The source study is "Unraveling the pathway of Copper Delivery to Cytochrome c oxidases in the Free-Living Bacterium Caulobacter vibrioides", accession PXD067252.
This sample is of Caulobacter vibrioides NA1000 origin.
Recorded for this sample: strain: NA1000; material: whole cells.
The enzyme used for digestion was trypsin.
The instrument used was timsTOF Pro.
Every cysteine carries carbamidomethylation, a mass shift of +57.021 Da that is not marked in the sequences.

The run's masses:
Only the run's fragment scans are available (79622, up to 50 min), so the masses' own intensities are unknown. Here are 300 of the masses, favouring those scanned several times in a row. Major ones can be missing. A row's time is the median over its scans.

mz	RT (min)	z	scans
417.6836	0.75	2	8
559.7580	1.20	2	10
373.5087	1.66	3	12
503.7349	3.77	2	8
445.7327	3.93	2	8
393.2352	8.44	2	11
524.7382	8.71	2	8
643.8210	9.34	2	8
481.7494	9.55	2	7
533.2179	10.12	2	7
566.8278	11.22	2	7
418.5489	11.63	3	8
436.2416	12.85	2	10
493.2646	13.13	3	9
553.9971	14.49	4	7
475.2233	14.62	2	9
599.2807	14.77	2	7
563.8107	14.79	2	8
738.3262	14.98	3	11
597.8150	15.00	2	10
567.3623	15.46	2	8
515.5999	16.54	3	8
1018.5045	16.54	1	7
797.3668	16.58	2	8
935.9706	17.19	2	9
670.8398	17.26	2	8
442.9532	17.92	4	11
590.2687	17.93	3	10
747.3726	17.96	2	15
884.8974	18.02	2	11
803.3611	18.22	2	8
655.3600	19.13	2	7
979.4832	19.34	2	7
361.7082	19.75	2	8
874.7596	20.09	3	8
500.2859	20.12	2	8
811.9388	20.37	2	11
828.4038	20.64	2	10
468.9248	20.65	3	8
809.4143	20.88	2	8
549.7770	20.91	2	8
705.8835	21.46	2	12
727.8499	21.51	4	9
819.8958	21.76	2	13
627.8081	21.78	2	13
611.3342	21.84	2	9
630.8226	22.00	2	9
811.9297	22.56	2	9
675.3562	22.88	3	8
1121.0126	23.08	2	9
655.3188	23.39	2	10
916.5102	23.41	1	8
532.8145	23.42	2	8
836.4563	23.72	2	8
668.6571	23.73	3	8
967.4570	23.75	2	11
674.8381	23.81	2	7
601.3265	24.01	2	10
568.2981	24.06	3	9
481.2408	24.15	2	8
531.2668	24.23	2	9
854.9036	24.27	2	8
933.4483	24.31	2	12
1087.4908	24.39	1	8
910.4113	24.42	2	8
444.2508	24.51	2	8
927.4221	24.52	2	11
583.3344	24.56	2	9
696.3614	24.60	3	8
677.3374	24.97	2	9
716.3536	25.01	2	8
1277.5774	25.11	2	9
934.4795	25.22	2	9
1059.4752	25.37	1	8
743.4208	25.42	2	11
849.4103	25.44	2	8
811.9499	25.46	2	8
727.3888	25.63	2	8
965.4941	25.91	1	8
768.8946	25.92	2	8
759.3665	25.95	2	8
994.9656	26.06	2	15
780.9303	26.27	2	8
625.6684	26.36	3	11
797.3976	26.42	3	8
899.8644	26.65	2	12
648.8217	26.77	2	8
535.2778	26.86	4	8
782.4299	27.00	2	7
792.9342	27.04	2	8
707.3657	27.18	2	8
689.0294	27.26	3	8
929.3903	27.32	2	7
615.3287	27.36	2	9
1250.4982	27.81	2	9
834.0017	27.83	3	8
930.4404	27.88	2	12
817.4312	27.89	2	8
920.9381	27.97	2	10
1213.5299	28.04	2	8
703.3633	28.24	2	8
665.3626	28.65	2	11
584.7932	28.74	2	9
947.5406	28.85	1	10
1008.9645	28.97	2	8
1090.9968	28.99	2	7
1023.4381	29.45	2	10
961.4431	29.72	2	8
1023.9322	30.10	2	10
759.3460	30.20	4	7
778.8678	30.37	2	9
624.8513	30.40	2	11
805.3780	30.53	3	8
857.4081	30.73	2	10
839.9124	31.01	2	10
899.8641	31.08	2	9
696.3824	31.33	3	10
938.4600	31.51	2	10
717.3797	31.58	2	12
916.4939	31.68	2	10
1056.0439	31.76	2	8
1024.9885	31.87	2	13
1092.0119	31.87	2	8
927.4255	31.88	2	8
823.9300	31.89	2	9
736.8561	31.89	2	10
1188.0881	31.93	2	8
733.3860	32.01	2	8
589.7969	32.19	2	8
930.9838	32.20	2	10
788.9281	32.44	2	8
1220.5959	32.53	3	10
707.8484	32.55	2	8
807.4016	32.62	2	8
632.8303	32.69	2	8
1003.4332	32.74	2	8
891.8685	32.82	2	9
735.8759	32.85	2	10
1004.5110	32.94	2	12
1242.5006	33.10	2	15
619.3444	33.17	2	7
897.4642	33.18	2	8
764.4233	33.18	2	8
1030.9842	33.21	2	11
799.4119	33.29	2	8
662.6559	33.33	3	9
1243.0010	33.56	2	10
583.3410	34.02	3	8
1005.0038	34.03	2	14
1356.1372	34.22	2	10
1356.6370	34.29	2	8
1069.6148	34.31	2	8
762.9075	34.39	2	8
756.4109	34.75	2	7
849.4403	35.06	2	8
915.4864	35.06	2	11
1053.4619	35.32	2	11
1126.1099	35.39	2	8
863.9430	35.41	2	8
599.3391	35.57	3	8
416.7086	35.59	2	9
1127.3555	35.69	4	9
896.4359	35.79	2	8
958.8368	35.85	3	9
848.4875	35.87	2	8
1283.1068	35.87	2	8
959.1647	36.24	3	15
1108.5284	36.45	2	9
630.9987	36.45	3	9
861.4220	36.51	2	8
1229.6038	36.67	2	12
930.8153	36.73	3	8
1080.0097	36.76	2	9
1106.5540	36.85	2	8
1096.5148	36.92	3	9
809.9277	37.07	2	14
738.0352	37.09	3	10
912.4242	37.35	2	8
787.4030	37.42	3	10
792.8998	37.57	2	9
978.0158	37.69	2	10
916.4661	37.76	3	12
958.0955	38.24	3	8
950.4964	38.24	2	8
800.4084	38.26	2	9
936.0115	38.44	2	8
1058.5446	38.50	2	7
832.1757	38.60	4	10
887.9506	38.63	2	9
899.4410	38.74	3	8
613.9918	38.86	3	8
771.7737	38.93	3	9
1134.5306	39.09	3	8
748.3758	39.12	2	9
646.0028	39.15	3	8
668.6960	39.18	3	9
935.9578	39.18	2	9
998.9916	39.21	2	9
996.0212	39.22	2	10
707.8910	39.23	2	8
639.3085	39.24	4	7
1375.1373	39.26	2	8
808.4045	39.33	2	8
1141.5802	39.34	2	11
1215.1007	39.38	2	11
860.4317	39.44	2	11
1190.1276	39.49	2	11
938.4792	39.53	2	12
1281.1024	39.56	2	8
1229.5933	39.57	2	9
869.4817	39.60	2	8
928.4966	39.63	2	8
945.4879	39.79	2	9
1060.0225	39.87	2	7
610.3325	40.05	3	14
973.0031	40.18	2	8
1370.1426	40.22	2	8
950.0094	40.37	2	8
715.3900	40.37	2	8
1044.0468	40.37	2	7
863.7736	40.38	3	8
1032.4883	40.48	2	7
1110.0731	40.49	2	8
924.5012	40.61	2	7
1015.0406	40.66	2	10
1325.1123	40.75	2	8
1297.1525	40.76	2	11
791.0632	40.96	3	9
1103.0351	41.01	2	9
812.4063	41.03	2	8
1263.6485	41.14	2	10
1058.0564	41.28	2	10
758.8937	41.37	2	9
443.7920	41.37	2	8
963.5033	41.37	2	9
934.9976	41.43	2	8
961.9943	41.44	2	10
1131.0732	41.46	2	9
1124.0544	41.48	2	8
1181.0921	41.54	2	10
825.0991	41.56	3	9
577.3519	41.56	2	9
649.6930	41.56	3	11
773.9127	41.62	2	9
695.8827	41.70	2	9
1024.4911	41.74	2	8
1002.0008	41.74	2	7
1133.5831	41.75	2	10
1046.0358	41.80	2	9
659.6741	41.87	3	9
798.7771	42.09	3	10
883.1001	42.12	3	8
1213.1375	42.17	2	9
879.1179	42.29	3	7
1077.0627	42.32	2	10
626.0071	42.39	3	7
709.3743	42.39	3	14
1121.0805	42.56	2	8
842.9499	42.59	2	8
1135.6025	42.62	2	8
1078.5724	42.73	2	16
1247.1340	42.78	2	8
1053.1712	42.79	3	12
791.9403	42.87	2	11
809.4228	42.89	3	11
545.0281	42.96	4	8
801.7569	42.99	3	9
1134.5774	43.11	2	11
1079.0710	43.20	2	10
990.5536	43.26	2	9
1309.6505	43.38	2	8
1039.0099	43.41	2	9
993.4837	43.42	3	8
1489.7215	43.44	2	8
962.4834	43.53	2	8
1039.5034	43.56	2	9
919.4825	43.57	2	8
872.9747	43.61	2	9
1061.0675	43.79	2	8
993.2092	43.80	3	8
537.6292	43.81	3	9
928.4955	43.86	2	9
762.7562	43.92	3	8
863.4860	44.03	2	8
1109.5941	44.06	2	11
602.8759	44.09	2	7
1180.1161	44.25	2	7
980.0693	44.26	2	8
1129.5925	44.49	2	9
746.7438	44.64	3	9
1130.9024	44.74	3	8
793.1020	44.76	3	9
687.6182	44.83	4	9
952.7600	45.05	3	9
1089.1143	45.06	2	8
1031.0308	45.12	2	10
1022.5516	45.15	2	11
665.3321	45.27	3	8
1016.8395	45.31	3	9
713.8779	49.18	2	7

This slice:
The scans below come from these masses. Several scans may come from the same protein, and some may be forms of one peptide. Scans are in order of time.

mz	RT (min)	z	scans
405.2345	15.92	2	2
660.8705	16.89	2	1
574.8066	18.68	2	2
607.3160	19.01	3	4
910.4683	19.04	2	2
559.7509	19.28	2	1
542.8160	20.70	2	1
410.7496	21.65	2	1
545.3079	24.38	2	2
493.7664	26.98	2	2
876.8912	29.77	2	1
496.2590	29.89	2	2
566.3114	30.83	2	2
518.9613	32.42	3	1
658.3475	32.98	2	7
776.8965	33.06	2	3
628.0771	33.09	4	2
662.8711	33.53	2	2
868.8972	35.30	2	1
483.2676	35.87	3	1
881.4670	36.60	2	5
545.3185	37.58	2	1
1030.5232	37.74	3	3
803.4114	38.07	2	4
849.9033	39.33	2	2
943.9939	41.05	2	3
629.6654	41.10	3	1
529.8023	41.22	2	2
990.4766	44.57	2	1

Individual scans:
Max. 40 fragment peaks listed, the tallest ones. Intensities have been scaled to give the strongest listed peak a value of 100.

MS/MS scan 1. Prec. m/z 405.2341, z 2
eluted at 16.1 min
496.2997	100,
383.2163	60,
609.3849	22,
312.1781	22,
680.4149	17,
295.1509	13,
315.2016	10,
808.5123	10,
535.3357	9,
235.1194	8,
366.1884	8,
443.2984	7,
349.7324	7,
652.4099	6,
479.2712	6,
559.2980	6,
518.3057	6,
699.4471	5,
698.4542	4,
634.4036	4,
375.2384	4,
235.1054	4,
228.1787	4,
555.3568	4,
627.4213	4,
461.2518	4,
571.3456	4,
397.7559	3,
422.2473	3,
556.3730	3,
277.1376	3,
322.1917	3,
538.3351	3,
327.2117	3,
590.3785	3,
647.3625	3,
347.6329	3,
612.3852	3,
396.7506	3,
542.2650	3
Peaks accounted for: 312.1781 y2+; 383.2163 y3+; 496.2997 y4+; 609.3849 y5+; 680.4149 y6+; 295.1509 y2-NH3+; 366.1884 y3-NH3+; 479.2712 y4-NH3+
Hits: {"EAILAHR": "99%"}
From: Penicillin-binding protein 1A (pbpY, A0A0H3C958)

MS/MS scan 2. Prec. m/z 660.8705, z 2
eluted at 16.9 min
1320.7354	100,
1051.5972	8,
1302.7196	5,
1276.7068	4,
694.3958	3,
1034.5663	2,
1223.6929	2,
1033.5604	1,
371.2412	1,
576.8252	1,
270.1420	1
Peaks accounted for: 371.2412 y3+; 1051.5972 y10+; 576.8252 y11++; 1223.6929 y12+; 270.1420 b3+; 694.3958 y6-NH3+; 1034.5663 y10-NH3+; 1320.7354 prec+
Hits: {"PATPAATPSRPVR": "90%"}
From: Cell division protein DipM (dipM, A0A0H3C9Q9)

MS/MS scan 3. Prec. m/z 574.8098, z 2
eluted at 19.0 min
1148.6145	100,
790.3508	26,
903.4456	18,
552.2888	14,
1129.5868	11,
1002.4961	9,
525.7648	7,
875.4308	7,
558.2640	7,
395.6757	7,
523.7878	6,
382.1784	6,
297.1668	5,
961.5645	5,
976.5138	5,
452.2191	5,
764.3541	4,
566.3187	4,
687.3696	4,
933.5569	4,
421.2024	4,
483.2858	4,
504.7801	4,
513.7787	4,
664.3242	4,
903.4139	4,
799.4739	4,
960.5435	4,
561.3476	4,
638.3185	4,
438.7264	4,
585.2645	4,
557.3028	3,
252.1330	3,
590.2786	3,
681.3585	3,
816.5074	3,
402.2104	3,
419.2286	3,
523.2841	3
Peaks accounted for: 816.5074 y7+; 960.5435 y9+; 590.2786 b6+; 790.3508 b8+; 395.6757 b8++; 903.4456 b9+; 452.2191 b9++; 1002.4961 b10+; 799.4739 y7-NH3+; 1148.6145 prec+; 402.2104 int. GSTR
Hits: {"GMGSTRAELVK": "99%"}
From: Cell division protein DipM (dipM, A0A0H3C9Q9)

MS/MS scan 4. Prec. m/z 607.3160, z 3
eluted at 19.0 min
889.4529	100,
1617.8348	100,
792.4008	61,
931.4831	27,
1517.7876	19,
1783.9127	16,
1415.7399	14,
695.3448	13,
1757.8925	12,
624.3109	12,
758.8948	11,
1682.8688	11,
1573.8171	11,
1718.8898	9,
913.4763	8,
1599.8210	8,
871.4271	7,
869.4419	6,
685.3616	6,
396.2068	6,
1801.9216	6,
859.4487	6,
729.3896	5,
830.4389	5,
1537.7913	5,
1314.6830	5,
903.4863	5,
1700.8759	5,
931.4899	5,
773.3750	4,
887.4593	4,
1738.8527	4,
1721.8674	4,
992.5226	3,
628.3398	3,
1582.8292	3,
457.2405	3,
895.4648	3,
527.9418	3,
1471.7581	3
Peaks accounted for: 624.3109 y5+; 695.3448 y6+; 792.4008 y7+; 889.4529 y8+; 1314.6830 y12+; 1415.7399 y13+; 758.8948 y14++; 1617.8348 y15+; 1718.8898 y16+; 830.4389 b8+; 931.4831 b9+; 1599.8210 y15-H2O+; 1700.8759 y16-H2O+; 913.4763 b9-H2O+; 457.2405 b9-H2O++; 903.4863 a9+
Hits: {"TTTTTRPATPPANTYAR": "99%"}
From: Cell division protein DipM (dipM, A0A0H3C9Q9)

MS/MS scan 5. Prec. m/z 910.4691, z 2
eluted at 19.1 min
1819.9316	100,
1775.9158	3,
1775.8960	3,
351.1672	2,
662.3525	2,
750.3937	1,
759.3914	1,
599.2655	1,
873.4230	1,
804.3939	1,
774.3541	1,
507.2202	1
Peaks accounted for: 662.3525 b6+; 759.3914 b7+; 750.3937 y14-NH3++; 1819.9316 prec+
Hits: {"TTTTTRPATPPANTYAR": "60%"}
From: Cell division protein DipM (dipM, A0A0H3C9Q9), if the peptide is right

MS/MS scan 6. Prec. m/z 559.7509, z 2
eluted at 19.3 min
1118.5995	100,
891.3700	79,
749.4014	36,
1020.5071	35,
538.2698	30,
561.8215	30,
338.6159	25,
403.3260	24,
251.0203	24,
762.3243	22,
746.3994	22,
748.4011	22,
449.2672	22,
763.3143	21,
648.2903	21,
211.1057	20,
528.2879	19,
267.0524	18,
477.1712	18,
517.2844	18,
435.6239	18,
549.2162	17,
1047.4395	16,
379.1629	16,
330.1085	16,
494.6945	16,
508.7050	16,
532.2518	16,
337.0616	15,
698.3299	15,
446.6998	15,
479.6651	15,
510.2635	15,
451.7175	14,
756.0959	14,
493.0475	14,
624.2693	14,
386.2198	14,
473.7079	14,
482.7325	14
Peaks accounted for: 648.2903 y4+; 762.3243 y6+; 891.3700 y7+; 698.3299 y6-CH4SO+; 494.6945 y8-NH3++; 211.1057 b2-NH3+
Hits: {"LNEGGYYM[Oxidation]R": "90%"}
From: Penicillin-binding protein 1A (pbpY, A0A0H3C958)

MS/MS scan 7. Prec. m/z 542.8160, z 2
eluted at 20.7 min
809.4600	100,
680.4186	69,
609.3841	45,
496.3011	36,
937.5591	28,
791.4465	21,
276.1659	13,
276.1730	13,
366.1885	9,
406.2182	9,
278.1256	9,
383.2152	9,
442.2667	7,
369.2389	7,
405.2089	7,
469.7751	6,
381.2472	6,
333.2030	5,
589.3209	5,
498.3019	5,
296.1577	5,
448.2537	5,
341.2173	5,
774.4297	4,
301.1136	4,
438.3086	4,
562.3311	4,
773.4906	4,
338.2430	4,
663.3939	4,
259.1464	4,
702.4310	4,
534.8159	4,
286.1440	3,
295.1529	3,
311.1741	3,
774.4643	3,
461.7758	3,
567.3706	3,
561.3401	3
Compared with scan 1, the neutral mass is about 275.16 Da heavier. Recurring here: scan 1's y3+, y4+, y5+ and y6+.
Peaks accounted for: 383.2152 y3+; 496.3011 y4+; 609.3841 y5+; 680.4186 y6+; 809.4600 y7+; 937.5591 y8+; 276.1730 b2+; 405.2089 b3+; 702.4310 b6+; 295.1529 y2-NH3+; 366.1885 y3-NH3+; 663.3939 y6-NH3+; 791.4465 y7-H2O+; 259.1464 b2-NH3+; 442.2667 int. KEAI
Hits: {"FKEAILAHR": "99%"}
From: Penicillin-binding protein 1A (pbpY, A0A0H3C958)

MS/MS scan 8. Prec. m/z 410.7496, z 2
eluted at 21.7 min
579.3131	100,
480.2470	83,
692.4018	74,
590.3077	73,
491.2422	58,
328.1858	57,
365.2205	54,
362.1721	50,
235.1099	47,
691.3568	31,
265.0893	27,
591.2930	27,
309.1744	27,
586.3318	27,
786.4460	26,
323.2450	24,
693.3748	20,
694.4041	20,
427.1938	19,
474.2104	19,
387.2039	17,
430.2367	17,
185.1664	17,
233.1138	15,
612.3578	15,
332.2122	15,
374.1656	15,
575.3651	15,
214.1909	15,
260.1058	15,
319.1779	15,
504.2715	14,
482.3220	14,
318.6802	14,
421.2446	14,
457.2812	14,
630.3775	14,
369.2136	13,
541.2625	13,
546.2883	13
Peaks accounted for: 365.2205 y3+; 480.2470 y4+; 579.3131 y5+; 692.4018 y6+; 323.2450 b3-H2O+; 586.3318 b5-NH3+; 214.1909 a2+; 328.1858 int. IVD; 362.1721 int. VDF
Hits: {"KIVDFAK": "95%"}
From: Penicillin-binding protein 1A (pbpY, A0A0H3C958)

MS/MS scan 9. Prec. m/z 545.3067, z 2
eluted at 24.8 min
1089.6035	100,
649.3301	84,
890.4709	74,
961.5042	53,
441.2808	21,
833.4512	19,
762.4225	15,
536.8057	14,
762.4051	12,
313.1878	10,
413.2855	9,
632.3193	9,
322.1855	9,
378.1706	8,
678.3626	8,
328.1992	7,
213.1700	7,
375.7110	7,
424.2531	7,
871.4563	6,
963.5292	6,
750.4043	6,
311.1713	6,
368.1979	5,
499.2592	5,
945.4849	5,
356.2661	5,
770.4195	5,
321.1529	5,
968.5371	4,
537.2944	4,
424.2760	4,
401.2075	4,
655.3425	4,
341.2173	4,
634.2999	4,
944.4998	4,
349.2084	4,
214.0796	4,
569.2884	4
Peaks accounted for: 322.1855 y2+; 649.3301 y5+; 762.4225 y6+; 833.4512 y7+; 890.4709 y8+; 961.5042 y9+; 328.1992 b4+; 441.2808 b5+; 311.1713 b4-NH3+; 424.2531 b5-NH3+; 750.4043 b8-H2O+; 375.7110 b8-H2O++; 413.2855 a5+; 1089.6035 prec+; 313.1878 int. AGAL
Hits: {"KAGALPTEFR": "99%"}
From: DUF2272 domain-containing protein (CCNA_02831, A0A0H3CA37)

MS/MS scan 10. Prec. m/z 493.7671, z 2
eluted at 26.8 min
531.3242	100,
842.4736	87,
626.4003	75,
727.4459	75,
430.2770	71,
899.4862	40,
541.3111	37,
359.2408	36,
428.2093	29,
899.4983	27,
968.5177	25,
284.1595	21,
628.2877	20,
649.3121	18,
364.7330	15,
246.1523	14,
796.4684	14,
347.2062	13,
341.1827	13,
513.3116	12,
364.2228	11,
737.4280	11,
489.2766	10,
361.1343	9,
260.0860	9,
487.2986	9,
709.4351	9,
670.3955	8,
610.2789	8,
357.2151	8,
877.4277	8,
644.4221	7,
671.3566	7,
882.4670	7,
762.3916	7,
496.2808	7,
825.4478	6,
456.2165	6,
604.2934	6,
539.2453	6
Peaks accounted for: 246.1523 y2+; 359.2408 y3+; 430.2770 y4+; 513.3116 y5+; 626.4003 y6+; 727.4459 y7+; 364.2228 y7++; 842.4736 y8+; 899.4983 y9+; 260.0860 b3+; 361.1343 b4+; 628.2877 b7+; 496.2808 y5-NH3+; 709.4351 y7-H2O+; 825.4478 y8-NH3+; 882.4670 y9-NH3+; 456.2165 b5-H2O+; 539.2453 b6-H2O+; 610.2789 b7-H2O+
Hits: {"SGDTLT[Dehydrated]AIAR": "75%"}
From: Cell division protein DipM (dipM, A0A0H3C9Q9), if the peptide is right

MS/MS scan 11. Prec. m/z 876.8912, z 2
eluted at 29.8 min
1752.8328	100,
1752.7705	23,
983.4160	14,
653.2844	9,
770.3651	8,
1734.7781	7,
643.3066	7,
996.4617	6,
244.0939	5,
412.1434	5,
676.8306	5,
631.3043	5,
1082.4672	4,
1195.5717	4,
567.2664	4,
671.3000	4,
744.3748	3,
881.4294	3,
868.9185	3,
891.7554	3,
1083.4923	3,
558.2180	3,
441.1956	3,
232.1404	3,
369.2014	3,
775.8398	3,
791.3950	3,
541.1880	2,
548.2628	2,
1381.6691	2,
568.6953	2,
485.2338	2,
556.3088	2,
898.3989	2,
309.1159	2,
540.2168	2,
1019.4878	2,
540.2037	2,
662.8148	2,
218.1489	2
Peaks accounted for: 218.1489 y2+; 983.4160 y8+; 1082.4672 y9+; 1195.5717 y10+; 244.0939 b3+; 558.2180 b6+; 671.3000 b7+; 770.3651 b8+; 412.1434 b5-H2O+; 540.2037 b6-H2O+; 541.1880 b6-NH3+; 653.2844 b7-H2O+; 643.3066 a7+; 1752.7705 prec+
Hits: {"GEGEGQIVSEDM[Oxidation]TWAK": "90%"}
From: Penicillin-binding protein 1A (pbpY, A0A0H3C958)

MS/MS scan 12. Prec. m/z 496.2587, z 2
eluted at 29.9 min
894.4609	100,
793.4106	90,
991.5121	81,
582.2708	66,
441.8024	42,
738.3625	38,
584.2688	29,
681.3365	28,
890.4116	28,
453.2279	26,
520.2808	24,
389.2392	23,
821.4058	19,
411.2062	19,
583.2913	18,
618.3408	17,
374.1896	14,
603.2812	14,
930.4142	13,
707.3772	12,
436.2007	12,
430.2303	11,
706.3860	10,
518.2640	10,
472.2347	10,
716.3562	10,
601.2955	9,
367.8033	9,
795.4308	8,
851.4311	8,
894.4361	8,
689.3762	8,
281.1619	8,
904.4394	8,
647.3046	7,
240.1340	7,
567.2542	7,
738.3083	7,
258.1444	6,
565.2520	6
Peaks accounted for: 389.2392 y3+; 821.4058 y7+; 411.2062 y7++; 603.2812 b6+; 716.3562 b7+; 258.1444 y2-H2O+; 991.5121 prec+
Hits: {"VALM[Oxidation]DGLEK": "90%"}
From: Penicillin-binding protein 1A (pbpY, A0A0H3C958)

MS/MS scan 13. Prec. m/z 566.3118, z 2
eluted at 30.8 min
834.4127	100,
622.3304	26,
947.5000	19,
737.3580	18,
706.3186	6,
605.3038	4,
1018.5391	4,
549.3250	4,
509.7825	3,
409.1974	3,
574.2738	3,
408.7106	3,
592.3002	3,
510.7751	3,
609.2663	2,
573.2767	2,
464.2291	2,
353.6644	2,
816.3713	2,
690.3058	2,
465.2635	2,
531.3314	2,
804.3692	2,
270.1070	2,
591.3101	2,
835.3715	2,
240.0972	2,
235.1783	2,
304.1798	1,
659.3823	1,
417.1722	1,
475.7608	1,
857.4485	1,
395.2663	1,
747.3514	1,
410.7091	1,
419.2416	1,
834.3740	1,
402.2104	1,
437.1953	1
Peaks accounted for: 622.3304 y5+; 737.3580 y6+; 834.4127 y7+; 947.5000 y8+; 1018.5391 y9+; 395.2663 b4+; 605.3038 y5-NH3+; 408.7106 y7-H2O++; 409.1974 y7-NH3++; 270.1070 int. PDG; 304.1798 int. FR; 573.2767 int. PDGFR
Hits: {"IALPDGFRDK": "99%"}
From: Cell division protein DipM (dipM, A0A0H3C9Q9)

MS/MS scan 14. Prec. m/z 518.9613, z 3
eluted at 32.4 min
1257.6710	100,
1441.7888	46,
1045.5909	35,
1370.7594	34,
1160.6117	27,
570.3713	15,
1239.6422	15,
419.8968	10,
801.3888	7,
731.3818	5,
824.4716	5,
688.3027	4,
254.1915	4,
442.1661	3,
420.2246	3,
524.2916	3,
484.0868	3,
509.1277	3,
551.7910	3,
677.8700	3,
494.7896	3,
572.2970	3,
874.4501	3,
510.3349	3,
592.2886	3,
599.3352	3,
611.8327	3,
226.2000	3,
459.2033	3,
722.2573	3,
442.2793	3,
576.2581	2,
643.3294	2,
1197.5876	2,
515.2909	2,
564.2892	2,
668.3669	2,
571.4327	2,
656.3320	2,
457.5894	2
Relative to scan 13, the neutral mass is about 423.25 Da heavier. Shifted by that mass: scan 13's y5+ to 1045.5909 (y9+ here), y6+ to 1160.6117 (y10+ here), y7+ to 1257.6710 (y11+ here), y8+ to 1370.7594 (y12+ here), y9+ to 1441.7888 (y13+ here).
Peaks accounted for: 442.2793 y4+; 570.3713 y5+; 494.7896 y8++; 1045.5909 y9+; 1160.6117 y10+; 1257.6710 y11+; 419.8968 y11+++; 1370.7594 y12+; 457.5894 y12+++; 1441.7888 y13+; 668.3669 y6-NH3+; 824.4716 y7-NH3+; 572.2970 y10-NH3++; 1239.6422 y11-H2O+; 688.3027 int. PDGFRD
Hits: {"IALPDGFRDKGPIR": "99%"}
From: Cell division protein DipM (dipM, A0A0H3C9Q9)

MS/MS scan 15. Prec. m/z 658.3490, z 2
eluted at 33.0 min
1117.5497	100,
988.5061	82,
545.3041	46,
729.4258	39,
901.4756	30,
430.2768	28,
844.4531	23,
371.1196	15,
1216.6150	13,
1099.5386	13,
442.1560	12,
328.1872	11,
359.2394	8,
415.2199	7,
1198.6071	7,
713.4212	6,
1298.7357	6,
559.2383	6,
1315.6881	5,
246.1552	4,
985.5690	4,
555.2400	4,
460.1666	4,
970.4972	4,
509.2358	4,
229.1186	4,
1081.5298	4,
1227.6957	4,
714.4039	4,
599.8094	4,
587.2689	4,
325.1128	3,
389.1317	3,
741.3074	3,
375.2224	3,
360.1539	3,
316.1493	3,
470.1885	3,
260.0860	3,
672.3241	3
Peaks accounted for: 246.1552 y2+; 359.2394 y3+; 430.2768 y4+; 545.3041 y5+; 729.4258 y7+; 844.4531 y8+; 901.4756 y9+; 988.5061 y10+; 1117.5497 y11+; 1216.6150 y12+; 328.1872 b3+; 415.2199 b4+; 587.2689 b6+; 970.4972 y10-H2O+; 1099.5386 y11-H2O+; 1198.6071 y12-H2O+; 599.8094 y12-H2O++; 1315.6881 prec+; 229.1186 int. VE; 260.0860 int. SGD; 316.1493 int. VES; 389.1317 int. ESGD
Hits: {"VVESGDALDAIAR": "99%"}
From: Cell division protein DipM (dipM, A0A0H3C9Q9)
Probable second peptide in the scan: AVFTEQALESGKPAAVVEK (3+, m/z 658.69): 375.2224 y3+; 713.4212 y7+; 985.5690 y10+; 1227.6957 y12+; 1298.7357 y13+

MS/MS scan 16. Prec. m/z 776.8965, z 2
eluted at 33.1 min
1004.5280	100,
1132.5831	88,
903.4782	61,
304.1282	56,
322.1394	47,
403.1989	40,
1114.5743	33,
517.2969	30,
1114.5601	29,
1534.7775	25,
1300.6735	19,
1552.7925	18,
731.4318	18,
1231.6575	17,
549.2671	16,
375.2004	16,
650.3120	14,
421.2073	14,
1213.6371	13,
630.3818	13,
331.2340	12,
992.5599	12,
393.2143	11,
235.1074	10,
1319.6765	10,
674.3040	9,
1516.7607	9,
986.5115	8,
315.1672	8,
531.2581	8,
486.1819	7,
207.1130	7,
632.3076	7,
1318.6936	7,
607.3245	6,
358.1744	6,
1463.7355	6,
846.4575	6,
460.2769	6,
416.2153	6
Peaks accounted for: 331.2340 y3+; 460.2769 y4+; 517.2969 y5+; 630.3818 y6+; 731.4318 y7+; 846.4575 y8+; 903.4782 y9+; 1004.5280 y10+; 1132.5831 y11+; 1231.6575 y12+; 1318.6936 y13+; 235.1074 b2+; 322.1394 b3+; 421.2073 b4+; 549.2671 b5+; 650.3120 b6+; 986.5115 y10-H2O+; 1114.5743 y11-H2O+; 1213.6371 y12-H2O+; 607.3245 y12-H2O++; 1300.6735 y13-H2O+; 1463.7355 y14-H2O+; 304.1282 b3-H2O+; 403.1989 b4-H2O+; 531.2581 b5-H2O+; 632.3076 b6-H2O+; 207.1130 a2+; 393.2143 a4+; 1552.7925 prec+; 315.1672 int. SVQ; 416.2153 int. SVQT
Hits: {"AYSVQTGDTLGEIAK": "99%"}
From: Cell division protein DipM (dipM, A0A0H3C9Q9)

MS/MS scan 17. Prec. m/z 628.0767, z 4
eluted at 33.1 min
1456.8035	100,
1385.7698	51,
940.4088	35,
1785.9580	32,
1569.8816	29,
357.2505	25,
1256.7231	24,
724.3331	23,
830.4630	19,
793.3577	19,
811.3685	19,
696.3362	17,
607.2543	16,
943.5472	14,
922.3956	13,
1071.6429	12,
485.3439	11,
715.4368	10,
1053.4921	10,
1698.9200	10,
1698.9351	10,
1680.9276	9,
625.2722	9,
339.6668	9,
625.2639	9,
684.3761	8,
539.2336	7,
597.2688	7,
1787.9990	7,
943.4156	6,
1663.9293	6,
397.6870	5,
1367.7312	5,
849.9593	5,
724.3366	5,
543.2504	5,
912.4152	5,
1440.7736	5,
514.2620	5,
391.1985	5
Peaks accounted for: 357.2505 y3+; 485.3439 y4+; 715.4368 y6+; 830.4630 y7+; 943.5472 y8+; 1071.6429 y9+; 1256.7231 y11+; 1385.7698 y12+; 1456.8035 y13+; 1569.8816 y14+; 1698.9200 y15+; 1785.9580 y16+; 391.1985 b3+; 625.2639 b5+; 724.3331 b6+; 811.3685 b7+; 940.4088 b8+; 1053.4921 b9+; 684.3761 y12-H2O++; 1680.9276 y15-H2O+; 607.2543 b5-H2O+; 793.3577 b7-H2O+; 922.3956 b8-H2O+; 597.2688 a5+; 696.3362 a6+; 912.4152 a8+
Hits: {"KFDM[Oxidation]SVSELAEANKLDTEKPLK": "99%"}
From: Cell division protein DipM (dipM, A0A0H3C9Q9)

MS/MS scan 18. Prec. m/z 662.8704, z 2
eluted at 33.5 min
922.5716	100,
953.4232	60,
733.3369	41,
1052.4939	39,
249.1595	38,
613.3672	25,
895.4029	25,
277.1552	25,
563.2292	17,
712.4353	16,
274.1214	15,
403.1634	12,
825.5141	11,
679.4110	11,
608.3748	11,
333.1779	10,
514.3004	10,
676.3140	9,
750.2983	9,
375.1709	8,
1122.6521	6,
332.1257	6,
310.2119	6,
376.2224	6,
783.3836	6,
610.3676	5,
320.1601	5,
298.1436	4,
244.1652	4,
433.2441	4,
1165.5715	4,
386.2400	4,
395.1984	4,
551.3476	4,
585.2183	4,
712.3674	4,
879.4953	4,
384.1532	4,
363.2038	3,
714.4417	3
Peaks accounted for: 244.1652 y2+; 386.2400 y4+; 514.3004 y5+; 613.3672 y6+; 712.4353 y7+; 825.5141 y8+; 922.5716 y9+; 1122.6521 y11+; 274.1214 b3+; 403.1634 b4+; 712.3674 b7+; 375.1709 a4+; 310.2119 int. PLV; 332.1257 int. MAE; 608.3748 int. PLVVQA
Hits: {"AMAEPLVVQAAPK": "99%"}
From: Penicillin-binding protein 1A (pbpY, A0A0H3C958)

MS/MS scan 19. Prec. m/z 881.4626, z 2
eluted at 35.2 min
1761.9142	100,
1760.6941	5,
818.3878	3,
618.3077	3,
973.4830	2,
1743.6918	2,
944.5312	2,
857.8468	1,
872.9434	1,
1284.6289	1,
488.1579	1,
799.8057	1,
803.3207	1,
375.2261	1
Peaks accounted for: 375.2261 y3+; 618.3077 y5+; 818.3878 y7+; 944.5312 b9+; 872.9434 prec-NH3++; 1761.9142 prec+
Hits: {"RFNVTAAALAEENDLK": "60%"}
From: Cell division protein DipM (dipM, A0A0H3C9Q9), if the peptide is right

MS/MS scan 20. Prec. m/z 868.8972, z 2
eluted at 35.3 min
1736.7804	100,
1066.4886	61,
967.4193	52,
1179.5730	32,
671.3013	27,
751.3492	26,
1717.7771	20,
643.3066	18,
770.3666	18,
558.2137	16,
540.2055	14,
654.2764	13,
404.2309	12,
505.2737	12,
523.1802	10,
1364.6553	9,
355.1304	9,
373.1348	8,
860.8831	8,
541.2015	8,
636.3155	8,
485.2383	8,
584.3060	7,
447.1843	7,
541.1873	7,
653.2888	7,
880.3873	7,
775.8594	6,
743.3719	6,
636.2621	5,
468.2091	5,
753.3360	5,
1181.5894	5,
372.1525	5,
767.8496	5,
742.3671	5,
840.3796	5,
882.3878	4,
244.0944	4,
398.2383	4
Against scan 11, this peptide measures about 15.99 Da lighter. Shared peaks include scan 11's b3+, b6+, b7+ and b8+. Shifted by that mass: that scan's y8+ to 967.4193, y9+ to 1066.4886, y10+ to 1179.5730.
Peaks accounted for: 404.2309 y3+; 505.2737 y4+; 636.3155 y5+; 751.3492 y6+; 880.3873 y7+; 967.4193 y8+; 1066.4886 y9+; 1179.5730 y10+; 1364.6553 y12+; 775.8594 y14++; 840.3796 y15++; 244.0944 b3+; 373.1348 b4+; 558.2137 b6+; 671.3013 b7+; 770.3666 b8+; 355.1304 b4-H2O+; 540.2055 b6-H2O+; 541.1873 b6-NH3+; 653.2888 b7-H2O+; 654.2764 b7-NH3+; 753.3360 b8-NH3+; 643.3066 a7+; 1736.7804 prec+; 372.1525 int. GEGQ; 398.2383 int. GQIV
Hits: {"GEGEGQIVSEDMTWAK": "99%"}
From: Penicillin-binding protein 1A (pbpY, A0A0H3C958)

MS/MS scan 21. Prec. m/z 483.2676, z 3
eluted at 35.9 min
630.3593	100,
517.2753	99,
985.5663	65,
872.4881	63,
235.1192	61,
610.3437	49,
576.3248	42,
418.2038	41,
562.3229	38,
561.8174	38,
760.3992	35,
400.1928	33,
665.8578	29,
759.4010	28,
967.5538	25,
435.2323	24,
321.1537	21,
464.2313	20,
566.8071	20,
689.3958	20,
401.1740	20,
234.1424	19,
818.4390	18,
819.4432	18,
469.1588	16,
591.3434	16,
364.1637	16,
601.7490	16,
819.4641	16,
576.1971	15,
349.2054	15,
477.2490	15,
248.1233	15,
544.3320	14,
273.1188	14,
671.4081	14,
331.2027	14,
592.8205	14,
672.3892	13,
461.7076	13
Peaks accounted for: 418.2038 y3+; 517.2753 y4+; 630.3593 y5+; 759.4010 y6+; 872.4881 y7+; 985.5663 y8+; 561.8174 y9++; 610.3437 y10++; 576.3248 b5+; 689.3958 b6+; 818.4390 b7+; 273.1188 y2-NH3+; 400.1928 y3-H2O+; 401.1740 y3-NH3+; 967.5538 y8-H2O+; 665.8578 y11-H2O++; 235.1192 int. PH; 364.1637 int. EPH; 477.2490 int. EPHL; 562.3229 y9++ 13C; 819.4432 b7+ 13C
Hits: {"VEPHLIELVQDR": "99%"}
From: Penicillin-binding protein 1A (pbpY, A0A0H3C958)

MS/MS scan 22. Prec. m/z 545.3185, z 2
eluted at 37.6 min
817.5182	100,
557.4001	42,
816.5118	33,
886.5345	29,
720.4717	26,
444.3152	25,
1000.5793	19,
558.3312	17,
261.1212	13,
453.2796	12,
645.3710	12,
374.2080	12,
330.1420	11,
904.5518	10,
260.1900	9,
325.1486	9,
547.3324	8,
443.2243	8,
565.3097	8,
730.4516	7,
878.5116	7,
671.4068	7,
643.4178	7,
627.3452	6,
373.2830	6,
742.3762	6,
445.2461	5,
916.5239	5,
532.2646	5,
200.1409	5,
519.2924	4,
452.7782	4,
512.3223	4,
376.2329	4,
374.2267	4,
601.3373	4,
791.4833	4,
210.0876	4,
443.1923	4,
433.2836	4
Peaks accounted for: 373.2830 y3+; 444.3152 y4+; 557.4001 y5+; 720.4717 y6+; 817.5182 y7+; 904.5518 y8+; 452.7782 y8++; 886.5345 y8-H2O+; 1000.5793 y9-H2O+; 261.1212 int. PY; 374.2080 int. PYI; 445.2461 int. PYIA; 558.3312 int. PYIAL
Hits: {"ANSPYIALLK": "99%"}
From: DUF2272 domain-containing protein (CCNA_02831, A0A0H3CA37)

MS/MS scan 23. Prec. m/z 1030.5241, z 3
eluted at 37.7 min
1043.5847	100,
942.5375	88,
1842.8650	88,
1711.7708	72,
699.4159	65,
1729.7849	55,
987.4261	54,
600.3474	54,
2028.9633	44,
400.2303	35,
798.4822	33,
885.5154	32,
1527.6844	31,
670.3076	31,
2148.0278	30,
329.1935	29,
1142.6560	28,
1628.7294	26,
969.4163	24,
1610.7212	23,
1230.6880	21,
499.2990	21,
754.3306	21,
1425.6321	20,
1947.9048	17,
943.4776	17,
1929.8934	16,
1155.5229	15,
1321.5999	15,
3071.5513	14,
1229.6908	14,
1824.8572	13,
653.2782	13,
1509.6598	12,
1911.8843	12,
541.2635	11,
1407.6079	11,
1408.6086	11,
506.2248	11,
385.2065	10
Peaks accounted for: 329.1935 y3+; 400.2303 y4+; 499.2990 y5+; 600.3474 y6+; 699.4159 y7+; 798.4822 y8+; 885.5154 y9+; 942.5375 y10+; 1043.5847 y11+; 1142.6560 y12+; 1229.6908 y13+; 541.2635 b5+; 670.3076 b6+; 987.4261 b9+; 1155.5229 b11+; 1947.9048 b19+; 2148.0278 b21+; 653.2782 b6-NH3+; 754.3306 b7-NH3+; 969.4163 b9-H2O+; 1527.6844 b15-H2O+; 1628.7294 b16-H2O+; 1729.7849 b17-H2O+; 1842.8650 b18-H2O+; 1929.8934 b19-H2O+; 2028.9633 b20-H2O+
Hits: {"QPVSEETSEPATTSTTTLSVTGSVVTVAGPR": "99%"}
From: Cell division protein DipM (dipM, A0A0H3C9Q9)

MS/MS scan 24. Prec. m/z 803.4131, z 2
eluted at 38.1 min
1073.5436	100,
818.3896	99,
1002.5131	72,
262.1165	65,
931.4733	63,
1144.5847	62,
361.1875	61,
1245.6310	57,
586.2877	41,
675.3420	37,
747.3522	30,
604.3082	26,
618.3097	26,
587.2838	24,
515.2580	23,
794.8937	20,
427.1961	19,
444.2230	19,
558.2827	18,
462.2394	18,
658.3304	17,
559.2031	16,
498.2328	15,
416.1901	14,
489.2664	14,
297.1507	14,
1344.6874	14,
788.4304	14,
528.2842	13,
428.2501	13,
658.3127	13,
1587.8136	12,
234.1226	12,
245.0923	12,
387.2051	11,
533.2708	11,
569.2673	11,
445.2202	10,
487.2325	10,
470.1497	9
Peaks accounted for: 489.2664 y4+; 618.3097 y5+; 747.3522 y6+; 818.3896 y7+; 931.4733 y8+; 1002.5131 y9+; 1073.5436 y10+; 1144.5847 y11+; 1245.6310 y12+; 262.1165 b2+; 361.1875 b3+; 462.2394 b4+; 533.2708 b5+; 604.3082 b6+; 675.3420 b7+; 788.4304 b8+; 245.0923 b2-NH3+; 444.2230 b4-H2O+; 515.2580 b5-H2O+; 587.2838 b6-NH3+; 234.1226 a2+; 794.8937 prec-NH3++
Hits: {"FNVTAAALAEENDLK": "99%"}
From: Cell division protein DipM (dipM, A0A0H3C9Q9)

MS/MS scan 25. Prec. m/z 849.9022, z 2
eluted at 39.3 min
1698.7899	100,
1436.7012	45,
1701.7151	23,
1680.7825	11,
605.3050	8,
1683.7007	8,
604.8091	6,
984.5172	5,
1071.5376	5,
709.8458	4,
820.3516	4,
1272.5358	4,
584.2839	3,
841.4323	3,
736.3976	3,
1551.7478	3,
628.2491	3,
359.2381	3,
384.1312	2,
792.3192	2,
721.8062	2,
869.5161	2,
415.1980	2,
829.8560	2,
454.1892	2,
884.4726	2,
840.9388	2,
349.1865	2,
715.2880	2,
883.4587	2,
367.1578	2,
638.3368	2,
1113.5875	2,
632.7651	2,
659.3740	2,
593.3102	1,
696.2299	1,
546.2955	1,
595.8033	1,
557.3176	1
Peaks accounted for: 359.2381 y3+; 736.3976 y6+; 883.4587 y7+; 984.5172 y8+; 1071.5376 y9+; 604.8091 y10++; 1436.7012 y12+; 1551.7478 y13+; 628.2491 b5+; 715.2880 b6+; 595.8033 y10-H2O++; 709.8458 y12-H2O++; 1698.7899 prec+; 605.3050 y10++ 13C
Hits: {"FDPMHSTFVYDAIR": "99%"}
From: DUF2272 domain-containing protein (CCNA_02831, A0A0H3CA37)

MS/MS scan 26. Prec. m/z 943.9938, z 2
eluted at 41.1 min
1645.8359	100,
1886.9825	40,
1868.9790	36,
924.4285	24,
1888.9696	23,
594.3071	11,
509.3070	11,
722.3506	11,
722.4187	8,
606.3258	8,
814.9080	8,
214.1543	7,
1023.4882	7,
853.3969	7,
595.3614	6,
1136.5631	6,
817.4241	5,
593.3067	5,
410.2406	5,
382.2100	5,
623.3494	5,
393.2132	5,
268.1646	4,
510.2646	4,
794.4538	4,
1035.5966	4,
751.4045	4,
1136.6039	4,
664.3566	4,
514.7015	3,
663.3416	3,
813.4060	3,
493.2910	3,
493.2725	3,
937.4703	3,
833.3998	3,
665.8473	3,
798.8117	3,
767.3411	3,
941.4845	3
Peaks accounted for: 593.3067 y5+; 722.3506 y6+; 853.3969 y7+; 924.4285 y8+; 1023.4882 y9+; 1136.5631 y10+; 1645.8359 y16+; 410.2406 b4+; 509.3070 b5+; 623.3494 b6+; 751.4045 b8+; 814.9080 y16-NH3++; 393.2132 b4-NH3+; 606.3258 b6-NH3+; 663.3416 b7-NH3+; 214.1543 a2+; 1886.9825 prec+; 268.1646 int. PAV; 382.2100 int. PAVN; 510.2646 int. PAVNGA
Hits: {"QIPAVNGALVAMEPYTGR": "99%"}
From: Penicillin-binding protein 1A (pbpY, A0A0H3C958)

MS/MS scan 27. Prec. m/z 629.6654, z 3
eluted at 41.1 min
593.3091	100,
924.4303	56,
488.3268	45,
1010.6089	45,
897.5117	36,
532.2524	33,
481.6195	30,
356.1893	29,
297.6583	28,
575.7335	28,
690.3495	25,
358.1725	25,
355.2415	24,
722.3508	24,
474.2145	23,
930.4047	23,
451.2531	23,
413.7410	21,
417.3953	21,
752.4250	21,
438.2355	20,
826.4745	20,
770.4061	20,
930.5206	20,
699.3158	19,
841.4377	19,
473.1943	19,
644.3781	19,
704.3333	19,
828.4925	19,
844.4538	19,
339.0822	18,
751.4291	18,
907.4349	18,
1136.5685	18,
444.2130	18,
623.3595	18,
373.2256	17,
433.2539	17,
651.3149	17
Same neutral mass as scan 26, at another charge and at about the same time. Recurring here: scan 26's b6+, y5+, y6+ and y8+.
Peaks accounted for: 593.3091 y5+; 722.3508 y6+; 924.4303 y8+; 623.3595 b6+; 704.3333 y6-H2O+
Hits: {"QIPAVNGALVAMEPYTGR": "90%"}
From: Penicillin-binding protein 1A (pbpY, A0A0H3C958)

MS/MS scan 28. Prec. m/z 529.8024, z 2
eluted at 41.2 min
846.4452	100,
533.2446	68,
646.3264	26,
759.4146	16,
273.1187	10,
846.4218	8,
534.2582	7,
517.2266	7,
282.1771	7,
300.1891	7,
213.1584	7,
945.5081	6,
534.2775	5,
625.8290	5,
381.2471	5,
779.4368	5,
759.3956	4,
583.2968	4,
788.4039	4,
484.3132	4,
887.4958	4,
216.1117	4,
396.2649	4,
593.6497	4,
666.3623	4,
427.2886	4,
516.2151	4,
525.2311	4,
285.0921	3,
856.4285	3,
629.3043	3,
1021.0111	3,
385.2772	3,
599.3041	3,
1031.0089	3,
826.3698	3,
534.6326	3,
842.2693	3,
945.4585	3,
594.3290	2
Peaks accounted for: no assignments
Hits: unassigned

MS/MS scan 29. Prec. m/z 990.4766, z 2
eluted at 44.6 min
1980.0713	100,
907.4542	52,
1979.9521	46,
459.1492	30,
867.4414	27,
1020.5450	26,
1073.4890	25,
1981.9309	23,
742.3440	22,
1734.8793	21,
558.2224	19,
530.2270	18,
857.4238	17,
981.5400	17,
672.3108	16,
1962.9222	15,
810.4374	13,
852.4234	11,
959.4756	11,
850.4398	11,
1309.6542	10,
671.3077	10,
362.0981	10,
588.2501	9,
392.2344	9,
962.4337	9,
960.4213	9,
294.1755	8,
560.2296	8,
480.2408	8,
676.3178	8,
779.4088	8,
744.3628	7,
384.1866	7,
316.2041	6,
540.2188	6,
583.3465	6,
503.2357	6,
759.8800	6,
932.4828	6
Peaks accounted for: 294.1755 y2+; 779.4088 y7+; 850.4398 y8+; 907.4542 y9+; 1020.5450 y10+; 1309.6542 y13+; 867.4414 y17++; 362.0981 b3+; 459.1492 b4+; 558.2224 b5+; 671.3077 b6+; 742.3440 b7+; 960.4213 b9+; 1073.4890 b10+; 540.2188 b5-H2O+; 530.2270 a5+; 1979.9521 prec+
Hits: {"DMDPVLAM[Oxidation]ALGAGETTPFK": "99%"}
From: Penicillin-binding protein 1A (pbpY, A0A0H3C958)

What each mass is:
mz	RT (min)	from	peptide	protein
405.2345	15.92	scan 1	EAILAHR	pbpY
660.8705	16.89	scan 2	PATPAATPSRPVR	dipM
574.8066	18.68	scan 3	GMGSTRAELVK	dipM
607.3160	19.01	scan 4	TTTTTRPATPPANTYAR	dipM
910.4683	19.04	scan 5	TTTTTRPATPPANTYAR (uncertain)	dipM, if the peptide is right
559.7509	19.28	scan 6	LNEGGYYM[Oxidation]R	pbpY
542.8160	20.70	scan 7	FKEAILAHR	pbpY
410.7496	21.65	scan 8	KIVDFAK	pbpY
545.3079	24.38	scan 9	KAGALPTEFR	DUF2272 domain-containing protein (A0A0H3CA37)
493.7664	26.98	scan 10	SGDTLT[Dehydrated]AIAR (uncertain)	dipM, if the peptide is right
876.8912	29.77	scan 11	GEGEGQIVSEDM[Oxidation]TWAK	pbpY
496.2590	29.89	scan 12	VALM[Oxidation]DGLEK	pbpY
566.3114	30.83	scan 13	IALPDGFRDK	dipM
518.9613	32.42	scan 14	IALPDGFRDKGPIR	dipM
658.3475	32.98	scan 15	VVESGDALDAIAR	dipM
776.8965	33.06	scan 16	AYSVQTGDTLGEIAK	dipM
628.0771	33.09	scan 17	KFDM[Oxidation]SVSELAEANKLDTEKPLK	dipM
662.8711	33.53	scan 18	AMAEPLVVQAAPK	pbpY
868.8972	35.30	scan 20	GEGEGQIVSEDMTWAK	pbpY
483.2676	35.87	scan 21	VEPHLIELVQDR	pbpY
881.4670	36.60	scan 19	RFNVTAAALAEENDLK (uncertain)	dipM, if the peptide is right
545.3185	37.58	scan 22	ANSPYIALLK	DUF2272 domain-containing protein (A0A0H3CA37)
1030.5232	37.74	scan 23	QPVSEETSEPATTSTTTLSVTGSVVTVAGPR	dipM
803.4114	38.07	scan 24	FNVTAAALAEENDLK	dipM
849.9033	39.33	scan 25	FDPMHSTFVYDAIR	DUF2272 domain-containing protein (A0A0H3CA37)
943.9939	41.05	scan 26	QIPAVNGALVAMEPYTGR	pbpY
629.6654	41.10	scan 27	QIPAVNGALVAMEPYTGR	pbpY
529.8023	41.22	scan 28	unlabelled	-
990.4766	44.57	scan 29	DMDPVLAM[Oxidation]ALGAGETTPFK	pbpY

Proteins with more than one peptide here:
- Scans 1, 6, 7, 8, 11, 12, 18, 20, 21, 26, 27 and 29: 10 peptides of Penicillin-binding protein 1A (pbpY, A0A0H3C958). These scans cover residues 150-158, 252-264, 290-298, 311-319, 373-388, 413-430, 531-537, 544-562 and 577-588 of its 789 residues.
- Scans 2, 3, 4, 13, 14, 15, 16, 17, 23 and 24: 10 peptides of Cell division protein DipM (dipM, A0A0H3C9Q9). These scans cover residues 124-147, 188-202, 251-294, 311-332, 346-360 and 387-417 of its 609 residues. Scans 5, 10 and 19 may belong here too.
- Scans 9, 22 and 25: 3 peptides of DUF2272 domain-containing protein (CCNA_02831, A0A0H3CA37). These scans cover residues 62-85 and 173-182 of its 185 residues.